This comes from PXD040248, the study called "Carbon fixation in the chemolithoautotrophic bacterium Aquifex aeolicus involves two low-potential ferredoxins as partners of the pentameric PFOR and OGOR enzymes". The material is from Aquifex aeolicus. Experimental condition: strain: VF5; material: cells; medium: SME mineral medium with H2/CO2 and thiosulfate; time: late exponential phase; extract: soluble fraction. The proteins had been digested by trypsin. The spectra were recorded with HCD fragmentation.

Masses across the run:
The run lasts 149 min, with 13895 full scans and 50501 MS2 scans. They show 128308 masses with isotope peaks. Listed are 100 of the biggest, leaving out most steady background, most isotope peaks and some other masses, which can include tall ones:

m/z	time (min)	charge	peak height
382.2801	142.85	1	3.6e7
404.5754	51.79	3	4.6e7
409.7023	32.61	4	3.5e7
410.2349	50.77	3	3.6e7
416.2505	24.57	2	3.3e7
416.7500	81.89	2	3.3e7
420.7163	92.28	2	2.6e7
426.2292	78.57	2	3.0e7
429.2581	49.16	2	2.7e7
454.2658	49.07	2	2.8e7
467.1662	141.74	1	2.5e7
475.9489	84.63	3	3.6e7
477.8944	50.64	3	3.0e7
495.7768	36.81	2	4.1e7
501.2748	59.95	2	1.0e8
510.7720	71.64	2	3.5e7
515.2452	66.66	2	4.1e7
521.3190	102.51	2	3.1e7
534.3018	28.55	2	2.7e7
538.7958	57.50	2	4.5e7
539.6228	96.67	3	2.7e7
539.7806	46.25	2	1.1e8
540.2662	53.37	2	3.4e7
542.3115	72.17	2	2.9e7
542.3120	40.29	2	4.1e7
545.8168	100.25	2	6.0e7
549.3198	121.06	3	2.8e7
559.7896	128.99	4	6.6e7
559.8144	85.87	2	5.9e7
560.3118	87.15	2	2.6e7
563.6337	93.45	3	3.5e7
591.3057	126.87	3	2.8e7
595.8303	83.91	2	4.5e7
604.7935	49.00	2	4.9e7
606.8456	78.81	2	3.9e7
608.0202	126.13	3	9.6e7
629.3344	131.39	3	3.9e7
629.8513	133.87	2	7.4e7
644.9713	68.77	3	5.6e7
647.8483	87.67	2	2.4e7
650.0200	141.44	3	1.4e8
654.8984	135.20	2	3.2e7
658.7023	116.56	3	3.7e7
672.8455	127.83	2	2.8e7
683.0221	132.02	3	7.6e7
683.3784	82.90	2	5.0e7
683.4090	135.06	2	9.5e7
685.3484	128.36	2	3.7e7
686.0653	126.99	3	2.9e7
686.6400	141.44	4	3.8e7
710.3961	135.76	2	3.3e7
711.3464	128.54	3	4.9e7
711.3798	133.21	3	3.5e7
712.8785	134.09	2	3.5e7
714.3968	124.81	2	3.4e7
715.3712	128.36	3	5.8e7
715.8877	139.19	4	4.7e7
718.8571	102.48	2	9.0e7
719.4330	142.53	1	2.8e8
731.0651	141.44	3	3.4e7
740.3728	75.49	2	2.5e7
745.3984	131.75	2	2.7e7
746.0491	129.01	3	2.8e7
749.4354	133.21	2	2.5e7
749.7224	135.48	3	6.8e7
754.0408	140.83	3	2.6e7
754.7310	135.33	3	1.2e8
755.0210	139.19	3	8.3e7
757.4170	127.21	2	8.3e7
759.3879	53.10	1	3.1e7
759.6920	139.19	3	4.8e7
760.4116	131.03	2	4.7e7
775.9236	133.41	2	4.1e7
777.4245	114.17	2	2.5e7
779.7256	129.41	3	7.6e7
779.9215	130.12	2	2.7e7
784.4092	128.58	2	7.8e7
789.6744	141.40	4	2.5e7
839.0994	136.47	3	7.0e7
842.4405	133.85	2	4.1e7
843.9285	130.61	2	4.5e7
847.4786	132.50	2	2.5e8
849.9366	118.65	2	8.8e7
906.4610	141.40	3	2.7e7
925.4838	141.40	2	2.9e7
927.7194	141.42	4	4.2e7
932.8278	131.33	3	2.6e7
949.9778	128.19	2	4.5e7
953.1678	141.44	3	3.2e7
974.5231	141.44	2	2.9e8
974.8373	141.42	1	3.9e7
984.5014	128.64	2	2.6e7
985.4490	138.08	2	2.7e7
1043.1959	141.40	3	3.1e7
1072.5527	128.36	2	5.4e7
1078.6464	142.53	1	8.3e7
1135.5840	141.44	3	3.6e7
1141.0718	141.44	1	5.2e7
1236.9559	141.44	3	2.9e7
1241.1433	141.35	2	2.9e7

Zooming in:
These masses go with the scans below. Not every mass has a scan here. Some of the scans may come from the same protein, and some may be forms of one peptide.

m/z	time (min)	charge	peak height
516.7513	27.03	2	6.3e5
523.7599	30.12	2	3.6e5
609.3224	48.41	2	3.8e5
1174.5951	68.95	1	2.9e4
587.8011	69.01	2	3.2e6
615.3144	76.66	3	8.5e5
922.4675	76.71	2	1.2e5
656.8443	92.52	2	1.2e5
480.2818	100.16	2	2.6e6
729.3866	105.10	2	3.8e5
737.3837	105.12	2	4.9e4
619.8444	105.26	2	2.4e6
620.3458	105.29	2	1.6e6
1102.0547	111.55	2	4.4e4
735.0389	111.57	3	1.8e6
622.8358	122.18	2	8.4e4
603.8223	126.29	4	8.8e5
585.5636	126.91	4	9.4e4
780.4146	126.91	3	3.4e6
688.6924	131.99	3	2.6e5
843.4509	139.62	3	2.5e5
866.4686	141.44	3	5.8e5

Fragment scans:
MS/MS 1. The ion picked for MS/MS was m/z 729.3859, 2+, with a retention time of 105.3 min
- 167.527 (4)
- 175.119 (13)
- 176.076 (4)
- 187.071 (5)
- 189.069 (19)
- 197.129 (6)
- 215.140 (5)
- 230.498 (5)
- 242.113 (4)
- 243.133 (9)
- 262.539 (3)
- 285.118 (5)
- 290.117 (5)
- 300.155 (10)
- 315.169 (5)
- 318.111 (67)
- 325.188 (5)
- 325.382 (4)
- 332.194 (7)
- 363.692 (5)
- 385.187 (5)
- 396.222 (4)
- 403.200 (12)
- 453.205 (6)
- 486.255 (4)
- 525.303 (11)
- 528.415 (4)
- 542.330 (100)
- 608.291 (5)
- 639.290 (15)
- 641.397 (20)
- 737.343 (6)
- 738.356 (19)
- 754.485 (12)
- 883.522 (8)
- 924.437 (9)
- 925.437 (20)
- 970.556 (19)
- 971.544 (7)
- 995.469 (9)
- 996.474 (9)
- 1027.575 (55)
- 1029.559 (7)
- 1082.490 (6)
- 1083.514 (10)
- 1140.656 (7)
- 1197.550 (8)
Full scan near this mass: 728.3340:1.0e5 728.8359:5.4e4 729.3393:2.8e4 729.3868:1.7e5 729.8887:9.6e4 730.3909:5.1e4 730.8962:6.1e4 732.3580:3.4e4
Annotation:
y3 +NAK 332.19
y5 +PL 542.33
y6 +V 641.40
y7 +I 754.49
y8 +E 883.52
y9 +S 970.56
y10 +G 1027.58
y11 +I 1140.66
b2 +MG 189.07
b3 +E 318.11
y3-NH3 315.17
y5-NH3 525.30
a3 290.12
int. GE 187.07
int. VP 197.13
int. EI-CO 215.14
int. EI 243.13
int. GEI 300.16
int. PLN 325.19
int. PLNA 396.22
Proposed peptide: MGEIGSEIVPLNAK, 0.99
Probable second peptide in the scan: ASTNSAWVWYDR [z=2] - y1 175.12, y3 453.21, y4 639.29, y5 738.36, y6 924.44, y7 995.47

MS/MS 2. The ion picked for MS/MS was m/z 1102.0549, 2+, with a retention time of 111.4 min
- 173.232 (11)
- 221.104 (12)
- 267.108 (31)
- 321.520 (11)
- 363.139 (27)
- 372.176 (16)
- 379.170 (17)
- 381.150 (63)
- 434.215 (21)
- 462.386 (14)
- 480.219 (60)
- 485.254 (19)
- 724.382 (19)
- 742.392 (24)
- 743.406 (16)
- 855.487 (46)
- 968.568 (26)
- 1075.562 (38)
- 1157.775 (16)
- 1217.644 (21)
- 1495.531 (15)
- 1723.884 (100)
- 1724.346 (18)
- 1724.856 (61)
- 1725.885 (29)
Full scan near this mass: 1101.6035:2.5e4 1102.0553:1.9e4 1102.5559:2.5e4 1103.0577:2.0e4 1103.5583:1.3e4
Annotation:
y10 1075.56
y12 +AA 1217.64
y16 1723.88
b2 +EH 267.11
b3 +N 381.15
b4 +V 480.22
b3-H2O 363.14
Proposed peptide: EHNVPFYVAAPTSTIDSNIK, 0.90

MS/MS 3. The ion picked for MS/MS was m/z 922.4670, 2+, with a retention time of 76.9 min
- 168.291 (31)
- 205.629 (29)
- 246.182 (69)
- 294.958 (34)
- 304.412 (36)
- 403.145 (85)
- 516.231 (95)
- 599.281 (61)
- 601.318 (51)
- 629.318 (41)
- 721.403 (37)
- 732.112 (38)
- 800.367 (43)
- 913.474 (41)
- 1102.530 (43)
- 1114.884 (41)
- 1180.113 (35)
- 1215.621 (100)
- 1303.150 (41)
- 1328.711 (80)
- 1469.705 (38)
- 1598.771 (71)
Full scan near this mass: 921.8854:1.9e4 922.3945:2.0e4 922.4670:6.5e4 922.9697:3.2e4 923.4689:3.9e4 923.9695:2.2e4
Annotation:
y2 +VK 246.18
y5 +PEE 601.32
y9 1102.53
y10 +I 1215.62
y11 +I 1328.71
y12++ +I 721.40
b4 403.15
b5 +I 516.23
b6 +I 629.32
b13 1469.71
b14 +E 1598.77
precursor-H2O++ 913.47
Proposed peptide: SGEEIIIEERSPEEVK, 0.90

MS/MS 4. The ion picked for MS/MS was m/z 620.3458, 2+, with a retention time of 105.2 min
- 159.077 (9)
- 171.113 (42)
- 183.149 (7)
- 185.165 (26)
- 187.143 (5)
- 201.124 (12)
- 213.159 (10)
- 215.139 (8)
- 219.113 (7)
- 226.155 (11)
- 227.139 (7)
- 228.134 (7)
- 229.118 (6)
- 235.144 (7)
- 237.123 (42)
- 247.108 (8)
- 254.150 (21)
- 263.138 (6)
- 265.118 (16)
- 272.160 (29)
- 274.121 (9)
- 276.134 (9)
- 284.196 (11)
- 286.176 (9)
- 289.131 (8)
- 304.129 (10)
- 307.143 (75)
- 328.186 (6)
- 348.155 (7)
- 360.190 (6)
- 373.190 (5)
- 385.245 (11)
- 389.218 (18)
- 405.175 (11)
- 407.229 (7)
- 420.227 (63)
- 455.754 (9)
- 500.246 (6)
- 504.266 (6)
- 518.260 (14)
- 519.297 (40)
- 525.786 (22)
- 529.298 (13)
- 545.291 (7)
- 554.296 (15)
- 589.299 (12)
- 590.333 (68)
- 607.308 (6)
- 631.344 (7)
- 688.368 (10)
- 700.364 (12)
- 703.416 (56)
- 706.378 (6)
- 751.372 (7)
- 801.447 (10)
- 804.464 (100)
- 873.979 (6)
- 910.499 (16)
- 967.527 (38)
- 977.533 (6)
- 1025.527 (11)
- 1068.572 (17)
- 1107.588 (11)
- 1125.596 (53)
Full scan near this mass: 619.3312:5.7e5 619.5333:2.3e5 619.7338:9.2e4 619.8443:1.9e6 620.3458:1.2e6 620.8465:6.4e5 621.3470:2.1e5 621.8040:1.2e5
Annotation:
y2 +C(+57.02)K 307.14
y3 +L 420.23
y4 +V 519.30
y5 +A 590.33
y6 +L 703.42
y7 +T 804.46
y8 +Y 967.53
y9 +T 1068.57
y10 +G 1125.60
b2 +IG 171.11
b3 +T 272.16
y2-H2O 289.13
y9-H2O++ 525.79
y10-H2O 1107.59
y10-H2O++ 554.30
b3-H2O 254.15
b5-H2O 518.26
b6-H2O 631.34
b8-H2O 801.45
int. GT 159.08
int. VL-CO 185.17
int. TL-CO 187.14
int. VL 213.16
int. TL 215.14
int. TY-CO 237.12
int. TY-H2O 247.11
int. TY 265.12
int. LC(+57.02) 274.12
int. LAV 284.20
int. TLA 286.18
int. VLC(+57.02) 373.19
int. TLAV 385.25
Proposed peptide: IGTYTLAVLC(+57.02)K with an M+1 precursor, 0.99

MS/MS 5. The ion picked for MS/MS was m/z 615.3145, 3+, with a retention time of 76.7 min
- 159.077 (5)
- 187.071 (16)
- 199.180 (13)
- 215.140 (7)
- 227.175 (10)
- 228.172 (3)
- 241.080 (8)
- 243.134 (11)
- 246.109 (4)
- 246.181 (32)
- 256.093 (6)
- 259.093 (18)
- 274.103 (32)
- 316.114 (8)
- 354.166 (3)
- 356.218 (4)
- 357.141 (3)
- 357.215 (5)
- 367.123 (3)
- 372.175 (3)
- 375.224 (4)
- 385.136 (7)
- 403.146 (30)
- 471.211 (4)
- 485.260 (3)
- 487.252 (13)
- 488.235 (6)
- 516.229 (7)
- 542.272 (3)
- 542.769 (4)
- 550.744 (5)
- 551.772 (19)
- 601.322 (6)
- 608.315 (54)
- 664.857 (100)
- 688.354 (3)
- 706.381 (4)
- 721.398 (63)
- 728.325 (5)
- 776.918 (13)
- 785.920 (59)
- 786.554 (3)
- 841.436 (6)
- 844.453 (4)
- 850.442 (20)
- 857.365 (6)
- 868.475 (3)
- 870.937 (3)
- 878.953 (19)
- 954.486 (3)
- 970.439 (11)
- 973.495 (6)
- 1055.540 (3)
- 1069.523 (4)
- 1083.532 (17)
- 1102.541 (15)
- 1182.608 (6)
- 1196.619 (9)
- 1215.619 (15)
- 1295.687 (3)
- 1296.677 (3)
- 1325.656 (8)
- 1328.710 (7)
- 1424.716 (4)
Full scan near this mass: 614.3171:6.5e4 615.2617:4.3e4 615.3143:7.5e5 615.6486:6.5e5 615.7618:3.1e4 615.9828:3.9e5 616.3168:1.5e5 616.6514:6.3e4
Same neutral mass as scan 3, in a different charge state and at about the same time. Recurring here: scan 3's b4, b5, y2, y5, y9, y10, y11 and y12++.
Annotation:
y2 +VK 246.18
y3 +E 375.22
y5 +PE 601.32
y6 +S 688.35
y7 +R 844.45
y8 +E 973.50
y8++ 487.25
y9 +E 1102.54
y9++ 551.77
y10 +I 1215.62
y10++ 608.32
y11 +I 1328.71
y11++ 664.86
y12++ +I 721.40
y13++ +E 785.92
y14++ +E 850.44
y15++ +G 878.95
b3 +SGE 274.10
b4 +E 403.15
b5 +I 516.23
y2-H2O 228.17
y3-H2O 357.22
y9-H2O++ 542.77
y13-H2O++ 776.92
y14-H2O++ 841.44
b3-H2O 256.09
b4-H2O 385.14
a3 246.11
a5 488.24
int. GE-CO 159.08
int. GE 187.07
int. II-CO 199.18
int. EI-CO 215.14
int. II 227.18
int. EE-H2O 241.08
int. EI 243.13
int. EE 259.09
int. GEE 316.11
int. EEI-H2O 354.17
int. EII 356.22
int. EEI 372.18
int. EEII 485.26
Proposed peptide: SGEEIIIEERSPEEVK, 0.99

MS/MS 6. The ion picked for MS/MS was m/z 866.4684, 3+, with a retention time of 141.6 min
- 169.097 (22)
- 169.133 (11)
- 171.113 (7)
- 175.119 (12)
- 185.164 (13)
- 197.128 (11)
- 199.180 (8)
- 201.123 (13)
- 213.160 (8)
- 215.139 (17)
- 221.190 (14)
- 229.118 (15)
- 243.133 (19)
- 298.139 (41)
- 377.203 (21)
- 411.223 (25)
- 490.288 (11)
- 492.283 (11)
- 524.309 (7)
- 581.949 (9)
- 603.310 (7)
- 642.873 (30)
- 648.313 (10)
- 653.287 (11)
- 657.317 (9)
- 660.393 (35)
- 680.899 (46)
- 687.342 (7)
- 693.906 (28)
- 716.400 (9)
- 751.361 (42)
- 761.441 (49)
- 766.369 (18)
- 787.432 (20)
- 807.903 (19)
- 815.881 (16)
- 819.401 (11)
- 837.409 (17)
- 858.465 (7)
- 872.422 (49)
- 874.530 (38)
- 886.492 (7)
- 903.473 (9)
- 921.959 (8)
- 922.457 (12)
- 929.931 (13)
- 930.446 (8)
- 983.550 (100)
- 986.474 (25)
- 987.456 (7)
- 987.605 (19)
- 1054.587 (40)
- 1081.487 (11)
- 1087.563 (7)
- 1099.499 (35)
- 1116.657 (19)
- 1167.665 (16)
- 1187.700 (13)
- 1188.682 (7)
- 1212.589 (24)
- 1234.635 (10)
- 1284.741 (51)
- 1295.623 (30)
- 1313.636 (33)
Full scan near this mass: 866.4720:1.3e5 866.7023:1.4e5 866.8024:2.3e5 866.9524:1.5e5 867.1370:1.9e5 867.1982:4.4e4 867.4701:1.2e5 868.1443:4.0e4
Annotation:
y3 +TEK 377.20
y4 +I 490.29
y6 +GI 660.39
y7 +T 761.44
y8 +I 874.53
y9 +L 987.61
y10 +E 1116.66
y11 +A 1187.70
y12 +P 1284.74
y12++ 642.87
b6 653.29
b7 +L 766.37
b8 +A 837.41
b10 +FD 1099.50
b11 +I 1212.59
b12 +T 1313.64
b12++ 657.32
b8-H2O 819.40
b10-H2O 1081.49
b12-H2O 1295.62
b12-H2O++ 648.31
int. PAE 298.14
int. PAEL 411.22
int. PAELI 524.31
Proposed peptide: ESDALHLAFDITPAELITGIITEK, 0.90

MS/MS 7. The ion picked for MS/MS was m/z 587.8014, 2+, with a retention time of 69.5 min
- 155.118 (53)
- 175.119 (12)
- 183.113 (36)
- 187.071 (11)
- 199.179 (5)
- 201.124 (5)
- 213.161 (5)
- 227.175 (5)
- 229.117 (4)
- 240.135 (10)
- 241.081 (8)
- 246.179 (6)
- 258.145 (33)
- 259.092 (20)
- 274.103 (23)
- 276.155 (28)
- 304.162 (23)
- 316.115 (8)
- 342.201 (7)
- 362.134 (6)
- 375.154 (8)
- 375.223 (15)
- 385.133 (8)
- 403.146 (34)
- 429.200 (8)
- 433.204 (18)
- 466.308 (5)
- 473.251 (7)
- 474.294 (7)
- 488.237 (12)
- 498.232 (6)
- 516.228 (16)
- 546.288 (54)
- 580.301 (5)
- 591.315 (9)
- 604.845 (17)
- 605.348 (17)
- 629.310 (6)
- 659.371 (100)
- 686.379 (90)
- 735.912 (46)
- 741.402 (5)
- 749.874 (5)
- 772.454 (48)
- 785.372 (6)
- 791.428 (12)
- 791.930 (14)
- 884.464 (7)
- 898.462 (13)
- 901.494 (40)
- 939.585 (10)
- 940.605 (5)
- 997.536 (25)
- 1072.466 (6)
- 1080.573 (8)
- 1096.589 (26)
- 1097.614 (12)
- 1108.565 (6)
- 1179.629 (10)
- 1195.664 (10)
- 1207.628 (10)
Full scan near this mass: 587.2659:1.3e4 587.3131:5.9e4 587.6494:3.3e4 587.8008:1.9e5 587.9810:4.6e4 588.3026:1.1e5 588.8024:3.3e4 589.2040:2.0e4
Compared with scan 3, this peptide measures about 669.33 Da lighter. Shared peaks include that scan's b4, b5 and b6. Moved by the same mass: scan 3's y9 to 433.20 (y3 here), y10 to 546.29 (y4 here), y11 to 659.37 (y5 here).
Annotation:
y1 +R 175.12
y2 +E 304.16
y3 +E 433.20
y4 +I 546.29
y5 +I 659.37
y6 +I 772.45
y7 +E 901.49
b3 +SGE 274.10
b4 +E 403.15
b5 +I 516.23
b6 +I 629.31
y7-NH3 884.46
b4-H2O 385.13
a5 488.24
int. GEE 316.12
int. GEEI 429.20
Proposed peptide: SGEEIIIEER, 0.99

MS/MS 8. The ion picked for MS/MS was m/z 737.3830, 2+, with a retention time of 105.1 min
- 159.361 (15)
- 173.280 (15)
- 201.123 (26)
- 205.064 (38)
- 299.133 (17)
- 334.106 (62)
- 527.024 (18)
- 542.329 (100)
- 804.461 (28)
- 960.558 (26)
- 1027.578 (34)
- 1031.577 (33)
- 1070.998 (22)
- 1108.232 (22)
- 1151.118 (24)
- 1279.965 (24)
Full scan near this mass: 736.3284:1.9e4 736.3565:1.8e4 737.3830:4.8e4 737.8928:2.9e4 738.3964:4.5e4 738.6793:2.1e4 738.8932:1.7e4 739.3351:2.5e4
Against scan 1, this peptide measures about 15.99 Da heavier. Shared peaks include that scan's y5 and y10. Shifted by that mass: that scan's b2 to 205.06, b3 to 334.11.
Annotation:
y5 542.33
y10 1027.58
b2 +M(+15.99)G 205.06
b3 +E 334.11
y2-NH3 201.12
Proposed peptide: M(+15.99)GEIGSEIVPLNAK, 0.90

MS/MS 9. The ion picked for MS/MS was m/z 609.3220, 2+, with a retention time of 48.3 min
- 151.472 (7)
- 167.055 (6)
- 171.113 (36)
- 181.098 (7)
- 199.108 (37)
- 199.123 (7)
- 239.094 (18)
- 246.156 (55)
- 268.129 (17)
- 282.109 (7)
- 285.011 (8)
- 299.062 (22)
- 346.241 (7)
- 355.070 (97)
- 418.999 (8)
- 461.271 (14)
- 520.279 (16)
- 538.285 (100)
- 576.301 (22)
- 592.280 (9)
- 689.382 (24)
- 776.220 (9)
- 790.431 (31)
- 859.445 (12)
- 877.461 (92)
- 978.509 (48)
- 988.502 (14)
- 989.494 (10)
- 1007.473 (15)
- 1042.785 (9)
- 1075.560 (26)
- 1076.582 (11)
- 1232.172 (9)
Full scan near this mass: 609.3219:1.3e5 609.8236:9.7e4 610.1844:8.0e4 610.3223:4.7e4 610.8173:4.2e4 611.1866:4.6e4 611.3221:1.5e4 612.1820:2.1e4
Annotation:
y4 461.27
y5 +D 576.30
y6 +I 689.38
y7 +T 790.43
y8 +S 877.46
y9 +T 978.51
y10 +P 1075.56
y10++ 538.29
y8-H2O 859.45
int. PT-CO 171.11
int. PT-H2O 181.10
int. PT 199.11
Proposed peptide: AAPTSTIDSNIK, 0.99

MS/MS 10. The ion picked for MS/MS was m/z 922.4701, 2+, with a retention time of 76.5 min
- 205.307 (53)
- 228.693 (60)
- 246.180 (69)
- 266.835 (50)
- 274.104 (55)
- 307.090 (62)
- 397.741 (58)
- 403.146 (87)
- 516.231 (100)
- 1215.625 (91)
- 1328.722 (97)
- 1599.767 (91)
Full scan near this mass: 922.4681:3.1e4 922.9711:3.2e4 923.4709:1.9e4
Same neutral mass as scan 5, in a different charge state and at about the same time. Shared peaks include that scan's b3, b4, b5, y2 and y10.
Annotation:
y2 +VK 246.18
y10 1215.63
b3 +SGE 274.10
b4 +E 403.15
b5 +I 516.23
Proposed peptide: SGEEIIIEERSPEEVK, 0.90

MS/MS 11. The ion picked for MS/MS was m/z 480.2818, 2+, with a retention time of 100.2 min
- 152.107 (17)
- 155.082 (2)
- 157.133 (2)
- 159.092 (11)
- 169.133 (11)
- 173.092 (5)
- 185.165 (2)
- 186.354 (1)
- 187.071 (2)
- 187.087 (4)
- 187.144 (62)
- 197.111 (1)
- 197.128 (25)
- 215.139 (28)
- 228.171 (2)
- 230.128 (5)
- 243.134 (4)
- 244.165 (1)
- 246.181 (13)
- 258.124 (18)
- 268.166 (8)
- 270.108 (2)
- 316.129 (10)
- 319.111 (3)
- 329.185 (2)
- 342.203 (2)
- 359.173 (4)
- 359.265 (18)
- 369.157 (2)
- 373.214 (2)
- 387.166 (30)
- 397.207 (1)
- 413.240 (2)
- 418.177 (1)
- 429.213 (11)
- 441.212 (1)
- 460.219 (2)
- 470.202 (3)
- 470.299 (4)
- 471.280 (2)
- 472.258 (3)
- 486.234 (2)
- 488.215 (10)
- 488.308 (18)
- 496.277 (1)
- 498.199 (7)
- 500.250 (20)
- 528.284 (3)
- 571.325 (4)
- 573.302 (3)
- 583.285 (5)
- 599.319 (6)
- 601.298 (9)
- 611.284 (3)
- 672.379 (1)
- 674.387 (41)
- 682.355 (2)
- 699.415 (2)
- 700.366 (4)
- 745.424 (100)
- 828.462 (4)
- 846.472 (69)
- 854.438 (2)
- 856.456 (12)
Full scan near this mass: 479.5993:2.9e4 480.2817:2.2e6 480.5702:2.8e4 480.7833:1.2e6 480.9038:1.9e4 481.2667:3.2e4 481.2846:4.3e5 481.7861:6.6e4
Annotation:
y2 +VK 246.18
y3 +L 359.27
y4 +E 488.31
y5 +W 674.39
y6 +A 745.42
y6++ 373.21
y7 +T 846.47
b2 +LT 215.14
b4 +AW 472.26
b5 +E 601.30
y2-H2O 228.17
y4-H2O 470.30
y5-NH3++ 329.19
y7-H2O 828.46
b2-H2O 197.13
b3-H2O 268.17
b5-H2O 583.29
a2 187.14
a5 573.30
precursor-H2O++ 471.28
int. TA-H2O 155.08
int. TA 173.09
int. AW-CO 230.13
int. EL 243.13
int. AW 258.12
int. WE 316.13
int. ELV 342.20
int. TAW 359.17
int. AWE-H2O 369.16
int. AWE 387.17
int. WEL 429.21
int. TAWE 488.22
int. AWEL 500.25
int. WELV 528.28
W immonium 159.09
Proposed peptide: LTAWELVK, 0.99

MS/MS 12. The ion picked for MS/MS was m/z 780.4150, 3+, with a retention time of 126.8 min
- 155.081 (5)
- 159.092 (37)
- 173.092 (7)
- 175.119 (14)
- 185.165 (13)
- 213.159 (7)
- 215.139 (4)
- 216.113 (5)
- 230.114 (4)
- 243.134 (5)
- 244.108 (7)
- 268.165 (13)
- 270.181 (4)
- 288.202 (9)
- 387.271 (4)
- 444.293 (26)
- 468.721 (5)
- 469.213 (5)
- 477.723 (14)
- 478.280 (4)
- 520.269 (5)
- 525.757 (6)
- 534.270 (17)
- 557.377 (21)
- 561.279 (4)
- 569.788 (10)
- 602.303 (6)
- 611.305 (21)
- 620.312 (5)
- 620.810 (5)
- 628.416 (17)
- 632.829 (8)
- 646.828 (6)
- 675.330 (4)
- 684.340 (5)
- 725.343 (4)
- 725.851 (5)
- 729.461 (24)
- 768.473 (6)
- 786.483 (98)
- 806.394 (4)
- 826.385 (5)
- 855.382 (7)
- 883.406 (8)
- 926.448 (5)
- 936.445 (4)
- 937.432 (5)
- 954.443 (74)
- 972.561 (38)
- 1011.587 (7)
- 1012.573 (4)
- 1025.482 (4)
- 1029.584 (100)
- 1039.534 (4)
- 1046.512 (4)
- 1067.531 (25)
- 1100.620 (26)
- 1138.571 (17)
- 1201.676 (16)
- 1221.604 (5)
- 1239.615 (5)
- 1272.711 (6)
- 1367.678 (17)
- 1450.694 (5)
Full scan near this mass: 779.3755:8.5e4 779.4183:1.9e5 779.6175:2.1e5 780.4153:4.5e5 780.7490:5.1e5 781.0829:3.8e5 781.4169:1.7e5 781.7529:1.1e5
Annotation:
y1 +R 175.12
y2 +I 288.20
y3 +V 387.27
y4 +G 444.29
y5 +L 557.38
y6 +A 628.42
y7 +T 729.46
y8 +G 786.48
y9 +W 972.56
y10 +G 1029.58
y11 +A 1100.62
y12 +T 1201.68
y13 +A 1272.71
b2 +VL 213.16
b6 725.34
b7 +T 826.39
b8 +G 883.41
b9 +A 954.44
b9++ 477.72
b10 +L 1067.53
b10++ 534.27
b11 +A 1138.57
b11++ 569.79
b12 +T 1239.62
b12++ 620.31
b14 +AG 1367.68
b14++ 684.34
y8-H2O 768.47
b9-H2O 936.45
b9-H2O++ 468.72
b9-NH3++ 469.21
b10-NH3++ 525.76
b11-NH3++ 561.28
b12-H2O 1221.60
b13-H2O++ 646.83
b14-H2O++ 675.33
a2 185.17
a9 926.45
a10 1039.53
int. AT-H2O 155.08
int. AT 173.09
int. LT 215.14
int. GW-CO 216.11
int. TGA 230.11
int. GW 244.11
int. LGV 270.18
W immonium 159.09
b12++ isotope 620.81
Proposed peptide: VLTHC(+57.02)NTGALATAGWGTALGVIR, 0.99

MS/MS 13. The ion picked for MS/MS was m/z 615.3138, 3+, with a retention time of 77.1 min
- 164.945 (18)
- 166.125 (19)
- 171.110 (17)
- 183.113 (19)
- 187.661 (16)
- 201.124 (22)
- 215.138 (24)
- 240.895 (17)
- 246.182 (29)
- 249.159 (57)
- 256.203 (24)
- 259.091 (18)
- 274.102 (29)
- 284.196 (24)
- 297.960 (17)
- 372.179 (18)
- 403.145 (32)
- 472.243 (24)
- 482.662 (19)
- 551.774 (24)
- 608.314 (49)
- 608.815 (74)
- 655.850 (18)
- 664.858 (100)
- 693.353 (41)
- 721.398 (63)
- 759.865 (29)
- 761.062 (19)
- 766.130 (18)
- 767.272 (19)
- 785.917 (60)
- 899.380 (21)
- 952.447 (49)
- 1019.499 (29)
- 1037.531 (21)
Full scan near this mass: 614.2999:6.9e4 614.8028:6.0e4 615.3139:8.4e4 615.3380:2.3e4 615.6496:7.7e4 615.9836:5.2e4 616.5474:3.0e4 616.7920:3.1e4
The same neutral mass as scan 3, in a different charge state and at about the same time. Recurring here: scan 3's b4, y2 and y12++.
Annotation:
y2 +VK 246.18
y9++ 551.77
y10++ +I 608.31
y11++ +I 664.86
y12++ +I 721.40
y13++ +E 785.92
b3 +SGE 274.10
b4 +E 403.15
y11-H2O++ 655.85
int. EEI 372.18
Proposed peptide: SGEEIIIEERSPEEVK, 0.90

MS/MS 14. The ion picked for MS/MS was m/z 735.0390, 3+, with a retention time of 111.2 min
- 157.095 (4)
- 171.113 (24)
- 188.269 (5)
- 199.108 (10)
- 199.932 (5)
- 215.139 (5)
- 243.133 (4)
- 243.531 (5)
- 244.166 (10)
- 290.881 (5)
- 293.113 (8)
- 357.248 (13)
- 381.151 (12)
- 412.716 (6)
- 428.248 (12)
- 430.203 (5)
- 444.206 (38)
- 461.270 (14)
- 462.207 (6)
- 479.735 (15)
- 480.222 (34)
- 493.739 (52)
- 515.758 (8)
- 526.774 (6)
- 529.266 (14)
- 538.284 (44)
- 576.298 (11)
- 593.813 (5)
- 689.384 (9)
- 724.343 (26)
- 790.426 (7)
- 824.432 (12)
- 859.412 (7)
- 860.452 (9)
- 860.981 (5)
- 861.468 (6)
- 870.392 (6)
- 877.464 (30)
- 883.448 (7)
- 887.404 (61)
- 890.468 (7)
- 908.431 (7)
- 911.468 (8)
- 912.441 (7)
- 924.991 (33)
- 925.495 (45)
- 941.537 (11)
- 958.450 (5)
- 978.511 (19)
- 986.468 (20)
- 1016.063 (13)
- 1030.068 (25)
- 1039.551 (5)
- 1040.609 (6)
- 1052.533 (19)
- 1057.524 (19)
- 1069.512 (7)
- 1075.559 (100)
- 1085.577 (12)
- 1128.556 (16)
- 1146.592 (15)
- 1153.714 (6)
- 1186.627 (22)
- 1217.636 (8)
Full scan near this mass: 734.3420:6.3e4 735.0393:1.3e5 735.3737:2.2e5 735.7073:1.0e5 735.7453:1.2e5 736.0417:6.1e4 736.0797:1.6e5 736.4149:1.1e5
Same neutral mass as scan 2, at another charge and at about the same time. Shared peaks include scan 2's b3, b4, y10 and y12.
Annotation:
y4 461.27
y5 +D 576.30
y6 +I 689.38
y7 +T 790.43
y8 +S 877.46
y9 +T 978.51
y10 +P 1075.56
y10++ 538.28
y11 +A 1146.59
y12 +A 1217.64
b3 +EHN 381.15
b4 +V 480.22
b6 +PF 724.34
b7 +Y 887.40
b7++ 444.21
b8 +V 986.47
b8++ 493.74
b9 +A 1057.52
b9++ 529.27
b10 +A 1128.56
b4-H2O 462.21
b7-NH3 870.39
a7 859.41
int. VA 171.11
int. PT 199.11
int. TI 215.14
Proposed peptide: EHNVPFYVAAPTSTIDSNIK, 0.98

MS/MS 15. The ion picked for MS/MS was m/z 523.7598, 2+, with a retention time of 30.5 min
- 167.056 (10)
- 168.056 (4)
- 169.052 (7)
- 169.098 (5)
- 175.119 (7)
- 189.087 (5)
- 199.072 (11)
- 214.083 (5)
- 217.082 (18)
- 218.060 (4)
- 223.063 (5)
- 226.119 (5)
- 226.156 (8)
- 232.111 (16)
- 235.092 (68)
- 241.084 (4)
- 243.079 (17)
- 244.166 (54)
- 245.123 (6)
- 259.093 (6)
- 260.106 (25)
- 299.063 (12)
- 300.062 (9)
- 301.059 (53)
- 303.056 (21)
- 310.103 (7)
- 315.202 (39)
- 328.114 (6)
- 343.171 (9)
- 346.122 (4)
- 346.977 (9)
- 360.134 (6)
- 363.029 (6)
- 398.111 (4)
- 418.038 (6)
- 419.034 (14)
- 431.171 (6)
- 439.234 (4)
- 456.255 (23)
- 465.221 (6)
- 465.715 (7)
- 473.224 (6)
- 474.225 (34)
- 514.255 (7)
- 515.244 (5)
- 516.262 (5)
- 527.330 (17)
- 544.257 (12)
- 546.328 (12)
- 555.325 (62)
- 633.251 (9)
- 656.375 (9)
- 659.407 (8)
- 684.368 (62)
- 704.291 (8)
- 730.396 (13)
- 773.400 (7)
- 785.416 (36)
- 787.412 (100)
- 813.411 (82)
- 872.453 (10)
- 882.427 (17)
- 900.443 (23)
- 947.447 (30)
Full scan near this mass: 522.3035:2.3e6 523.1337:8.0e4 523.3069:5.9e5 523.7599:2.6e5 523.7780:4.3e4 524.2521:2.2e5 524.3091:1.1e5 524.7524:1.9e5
Annotation:
y2 +PK 244.17
y3 +A 315.20
y7 730.40
y8 +G 787.41
y9 +C(+57.02) 947.45
y9++ 474.23
b2 +VC(+57.02) 260.11
y2-H2O 226.16
y9-NH3++ 465.72
a2 232.11
precursor-NH3++ 515.24
int. GGC(+71.04)A 360.13
Proposed peptide: VC(+57.02)GGC(+71.04)AIAPK, 0.70

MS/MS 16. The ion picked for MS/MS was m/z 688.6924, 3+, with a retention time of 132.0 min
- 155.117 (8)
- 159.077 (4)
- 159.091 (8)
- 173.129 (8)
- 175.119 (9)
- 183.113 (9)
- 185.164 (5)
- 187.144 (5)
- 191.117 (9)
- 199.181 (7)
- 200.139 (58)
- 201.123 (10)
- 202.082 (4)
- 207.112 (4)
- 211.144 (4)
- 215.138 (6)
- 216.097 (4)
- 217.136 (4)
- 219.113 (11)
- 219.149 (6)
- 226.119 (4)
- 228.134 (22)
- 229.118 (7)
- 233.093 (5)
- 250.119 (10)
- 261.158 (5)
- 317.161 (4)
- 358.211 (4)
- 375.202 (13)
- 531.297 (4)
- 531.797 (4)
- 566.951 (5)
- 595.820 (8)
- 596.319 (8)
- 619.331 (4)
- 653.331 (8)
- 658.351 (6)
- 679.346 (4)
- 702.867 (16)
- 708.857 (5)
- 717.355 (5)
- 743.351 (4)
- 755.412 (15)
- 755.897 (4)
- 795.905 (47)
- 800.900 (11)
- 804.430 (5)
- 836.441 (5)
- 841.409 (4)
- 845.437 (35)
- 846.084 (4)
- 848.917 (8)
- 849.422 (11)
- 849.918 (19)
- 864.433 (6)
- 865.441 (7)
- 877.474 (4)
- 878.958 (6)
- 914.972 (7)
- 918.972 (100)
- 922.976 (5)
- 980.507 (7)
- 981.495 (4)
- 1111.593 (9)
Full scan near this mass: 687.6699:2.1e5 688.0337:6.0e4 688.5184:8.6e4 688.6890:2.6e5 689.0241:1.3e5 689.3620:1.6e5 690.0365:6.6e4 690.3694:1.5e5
Annotation:
y1 +R 175.12
y7 804.43
y9++ +TR 531.30
y10++ +E 595.82
y11++ +D 653.33
y12++ +V 702.87
y13++ +W 795.91
y14++ +V 845.44
y15++ +F 918.97
b2 +NI 228.13
b3 +F 375.20
b11++ 679.35
y14-H2O++ 836.44
a2 200.14
int. IF 261.16
W immonium 159.09
y9++ isotope 531.80
y10++ isotope 596.32
Proposed peptide: NIFVWVDETRPYLQGAR, 0.99

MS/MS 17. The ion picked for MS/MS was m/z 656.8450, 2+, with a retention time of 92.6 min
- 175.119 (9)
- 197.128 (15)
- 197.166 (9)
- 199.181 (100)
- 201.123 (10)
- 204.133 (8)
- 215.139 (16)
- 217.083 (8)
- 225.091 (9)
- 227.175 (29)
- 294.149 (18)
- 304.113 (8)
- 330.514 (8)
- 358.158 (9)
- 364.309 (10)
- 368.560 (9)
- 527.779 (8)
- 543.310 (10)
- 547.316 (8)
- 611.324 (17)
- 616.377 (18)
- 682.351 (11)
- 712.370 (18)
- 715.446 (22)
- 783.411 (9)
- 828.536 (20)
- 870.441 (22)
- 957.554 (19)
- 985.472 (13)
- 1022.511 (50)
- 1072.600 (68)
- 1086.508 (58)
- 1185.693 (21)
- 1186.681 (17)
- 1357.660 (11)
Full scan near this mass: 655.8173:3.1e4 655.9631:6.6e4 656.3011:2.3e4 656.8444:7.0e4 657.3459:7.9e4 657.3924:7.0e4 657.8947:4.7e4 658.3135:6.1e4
Annotation:
y2 +M(+15.99)K 294.15
y5 +GFL 611.32
y6 +A 682.35
y7 +T 783.41
y8 +S 870.44
y9 +D 985.47
y10 +T 1086.51
b2 +II 227.18
y10-CH4SO 1022.51
a2 199.18
int. TDS 304.11
Proposed peptide: IITDSTAGFLM(+15.99)K, 0.99
Probable second peptide in the scan: KIDELVINTIR [z=2] - y1 175.12, y5 616.38, y6 715.45, y7 828.54, y9 1072.60, y10 1185.69

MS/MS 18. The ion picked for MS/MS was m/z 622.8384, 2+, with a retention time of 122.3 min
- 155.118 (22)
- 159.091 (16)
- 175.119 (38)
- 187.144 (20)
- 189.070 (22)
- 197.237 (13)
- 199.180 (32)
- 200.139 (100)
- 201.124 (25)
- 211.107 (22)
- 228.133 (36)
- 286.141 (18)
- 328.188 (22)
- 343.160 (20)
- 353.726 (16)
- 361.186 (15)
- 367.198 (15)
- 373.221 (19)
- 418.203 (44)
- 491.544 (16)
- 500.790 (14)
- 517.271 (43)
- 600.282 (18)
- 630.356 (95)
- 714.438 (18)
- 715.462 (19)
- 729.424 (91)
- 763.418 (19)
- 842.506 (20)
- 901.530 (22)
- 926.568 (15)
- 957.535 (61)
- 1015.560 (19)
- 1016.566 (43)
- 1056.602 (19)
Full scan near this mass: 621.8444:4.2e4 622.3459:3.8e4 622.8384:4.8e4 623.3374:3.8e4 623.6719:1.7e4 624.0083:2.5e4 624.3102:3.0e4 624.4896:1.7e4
Annotation:
y1 +R 175.12
y3 +AD 361.19
y4 +G 418.20
y5 +V 517.27
y6 +I 630.36
y7 +V 729.42
y8 +L 842.51
y9 +D 957.54
y10 +V 1056.60
b2 +GM 189.07
int. VGA 228.13
int. VDL 328.19
int. VGAD 343.16
Proposed peptide: GMVDLVIVGADR, 0.99

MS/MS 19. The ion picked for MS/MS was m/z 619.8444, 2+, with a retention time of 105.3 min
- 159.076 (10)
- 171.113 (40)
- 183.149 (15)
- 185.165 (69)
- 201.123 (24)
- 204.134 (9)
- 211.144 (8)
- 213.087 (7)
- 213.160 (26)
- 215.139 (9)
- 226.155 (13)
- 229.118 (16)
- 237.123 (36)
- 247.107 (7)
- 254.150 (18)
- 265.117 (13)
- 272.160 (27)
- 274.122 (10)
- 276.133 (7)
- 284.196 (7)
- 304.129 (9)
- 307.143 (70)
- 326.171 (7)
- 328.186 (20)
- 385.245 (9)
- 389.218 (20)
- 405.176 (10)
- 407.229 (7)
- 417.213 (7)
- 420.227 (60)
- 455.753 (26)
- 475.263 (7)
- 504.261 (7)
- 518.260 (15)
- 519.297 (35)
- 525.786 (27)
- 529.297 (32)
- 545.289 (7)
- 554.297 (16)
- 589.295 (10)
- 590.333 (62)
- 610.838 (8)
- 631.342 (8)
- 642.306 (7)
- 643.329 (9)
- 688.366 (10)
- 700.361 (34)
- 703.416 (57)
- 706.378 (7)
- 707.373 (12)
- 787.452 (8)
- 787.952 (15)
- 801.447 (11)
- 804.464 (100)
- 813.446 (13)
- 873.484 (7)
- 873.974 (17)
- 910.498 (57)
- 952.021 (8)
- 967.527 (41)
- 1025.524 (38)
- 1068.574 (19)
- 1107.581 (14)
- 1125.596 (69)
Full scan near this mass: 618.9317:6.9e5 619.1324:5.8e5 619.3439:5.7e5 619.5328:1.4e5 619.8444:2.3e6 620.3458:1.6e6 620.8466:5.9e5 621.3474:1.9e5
Annotation:
y2 +C(+57.02)K 307.14
y3 +L 420.23
y4 +V 519.30
y5 +A 590.33
y6 +L 703.42
y7 +T 804.46
y8 +Y 967.53
y9 +T 1068.57
y10 +G 1125.60
b2 +IG 171.11
b3 +T 272.16
y8-H2O++ 475.26
y9-H2O++ 525.79
y10-H2O 1107.58
y10-H2O++ 554.30
b3-H2O 254.15
b4-H2O 417.21
b5-H2O 518.26
b6-H2O 631.34
b8-H2O 801.45
precursor-H2O++ 610.84
int. GT 159.08
int. TL 215.14
int. TY-CO 237.12
int. TY-H2O 247.11
int. TY 265.12
int. LC(+57.02) 274.12
int. LAV 284.20
int. TLAV 385.25
Proposed peptide: IGTYTLAVLC(+57.02)K, 0.99
Probable second peptide in the scan: VIDPLGNPLDGK [z=2] - y2 204.13, b2 213.16, b3 328.19, y5 529.30, y7 700.36, y8 813.45, y9 910.50, y10 1025.52

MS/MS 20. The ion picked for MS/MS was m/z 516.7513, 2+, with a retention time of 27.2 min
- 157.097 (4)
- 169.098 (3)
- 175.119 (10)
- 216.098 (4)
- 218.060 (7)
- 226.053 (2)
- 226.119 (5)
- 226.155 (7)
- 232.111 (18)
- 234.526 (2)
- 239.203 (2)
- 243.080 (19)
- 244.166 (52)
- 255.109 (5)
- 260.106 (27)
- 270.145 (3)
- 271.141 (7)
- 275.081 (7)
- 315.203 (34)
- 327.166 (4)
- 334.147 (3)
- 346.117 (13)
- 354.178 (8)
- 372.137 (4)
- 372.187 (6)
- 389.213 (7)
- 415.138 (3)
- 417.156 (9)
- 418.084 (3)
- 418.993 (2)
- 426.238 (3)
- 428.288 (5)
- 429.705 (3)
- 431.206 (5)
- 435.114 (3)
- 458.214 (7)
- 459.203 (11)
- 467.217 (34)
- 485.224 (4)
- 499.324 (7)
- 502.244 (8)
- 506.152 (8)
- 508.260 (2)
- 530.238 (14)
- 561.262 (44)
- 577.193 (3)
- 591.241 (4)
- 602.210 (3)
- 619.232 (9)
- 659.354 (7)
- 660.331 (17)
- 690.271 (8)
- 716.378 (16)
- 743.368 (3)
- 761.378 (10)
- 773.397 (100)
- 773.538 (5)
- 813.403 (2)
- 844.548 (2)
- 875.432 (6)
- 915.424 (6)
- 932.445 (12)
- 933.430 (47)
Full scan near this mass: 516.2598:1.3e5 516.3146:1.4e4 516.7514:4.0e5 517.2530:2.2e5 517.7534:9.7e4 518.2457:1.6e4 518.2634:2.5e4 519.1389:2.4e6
Annotation:
y2 +PK 244.17
y3 +A 315.20
y4 +I 428.29
y5 +A 499.32
y6 +C(+57.02) 659.35
y7 +G 716.38
y8 +G 773.40
y9 +C(+57.02) 933.43
y9++ 467.22
b2 +VC(+57.02) 260.11
y2-H2O 226.16
a2 232.11
int. AP 169.10
int. C(+57.02)G 218.06
int. C(+57.02)GG 275.08
int. GGC(+57.02)A 346.12
int. C(+57.02)GGC(+57.02) 435.11
Proposed peptide: VC(+57.02)GGC(+57.02)AIAPK, 0.99
Probable second peptide in the scan: VGNTVGDVDR [z=2] - b2 157.10, y1 175.12, b3 271.14, b4 372.19, y3 389.21, y5 561.26, y6 660.33, y7 761.38, y9 932.45

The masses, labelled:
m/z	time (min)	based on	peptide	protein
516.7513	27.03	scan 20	VC(+57.02)GGC(+57.02)AIAPK	mtnA
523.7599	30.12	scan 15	VC(+57.02)GGC(+71.04)AIAPK (uncertain)	mtnA, if the peptide is right
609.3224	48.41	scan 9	AAPTSTIDSNIK	mtnA
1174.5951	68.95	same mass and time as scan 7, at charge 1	SGEEIIIEER	mtnA
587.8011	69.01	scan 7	SGEEIIIEER	mtnA
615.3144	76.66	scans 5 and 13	SGEEIIIEERSPEEVK	mtnA
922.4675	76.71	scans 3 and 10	SGEEIIIEERSPEEVK	mtnA
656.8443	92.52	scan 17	IITDSTAGFLM(+15.99)K	mtnA
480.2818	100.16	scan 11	LTAWELVK	mtnA
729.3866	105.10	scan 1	MGEIGSEIVPLNAK	mtnA
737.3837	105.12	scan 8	M(+15.99)GEIGSEIVPLNAK	mtnA
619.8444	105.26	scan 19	IGTYTLAVLC(+57.02)K	mtnA
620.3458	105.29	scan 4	IGTYTLAVLC(+57.02)K with an M+1 precursor	mtnA
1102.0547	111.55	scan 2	EHNVPFYVAAPTSTIDSNIK	mtnA
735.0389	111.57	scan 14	EHNVPFYVAAPTSTIDSNIK	mtnA
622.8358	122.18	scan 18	GMVDLVIVGADR	mtnA
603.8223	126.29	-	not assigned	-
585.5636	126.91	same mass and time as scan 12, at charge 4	VLTHC(+57.02)NTGALATAGWGTALGVIR	mtnA
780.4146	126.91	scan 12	VLTHC(+57.02)NTGALATAGWGTALGVIR	mtnA
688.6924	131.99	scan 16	NIFVWVDETRPYLQGAR	mtnA
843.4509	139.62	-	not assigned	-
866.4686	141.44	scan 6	ESDALHLAFDITPAELITGIITEK	mtnA

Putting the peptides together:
- Scans 1, 2, 3, 4, 5, 6, 7, 8, 9, 10, 11, 12, 13, 14, 16, 17, 18, 19 and 20: 13 peptides of Methylthioribose-1-phosphate isomerase (mtnA, O67879). These scans cover residues 252-288, 296-320, 327-338, 340-351 and 362-442 of its 456 residues. Scan 15 may belong here too.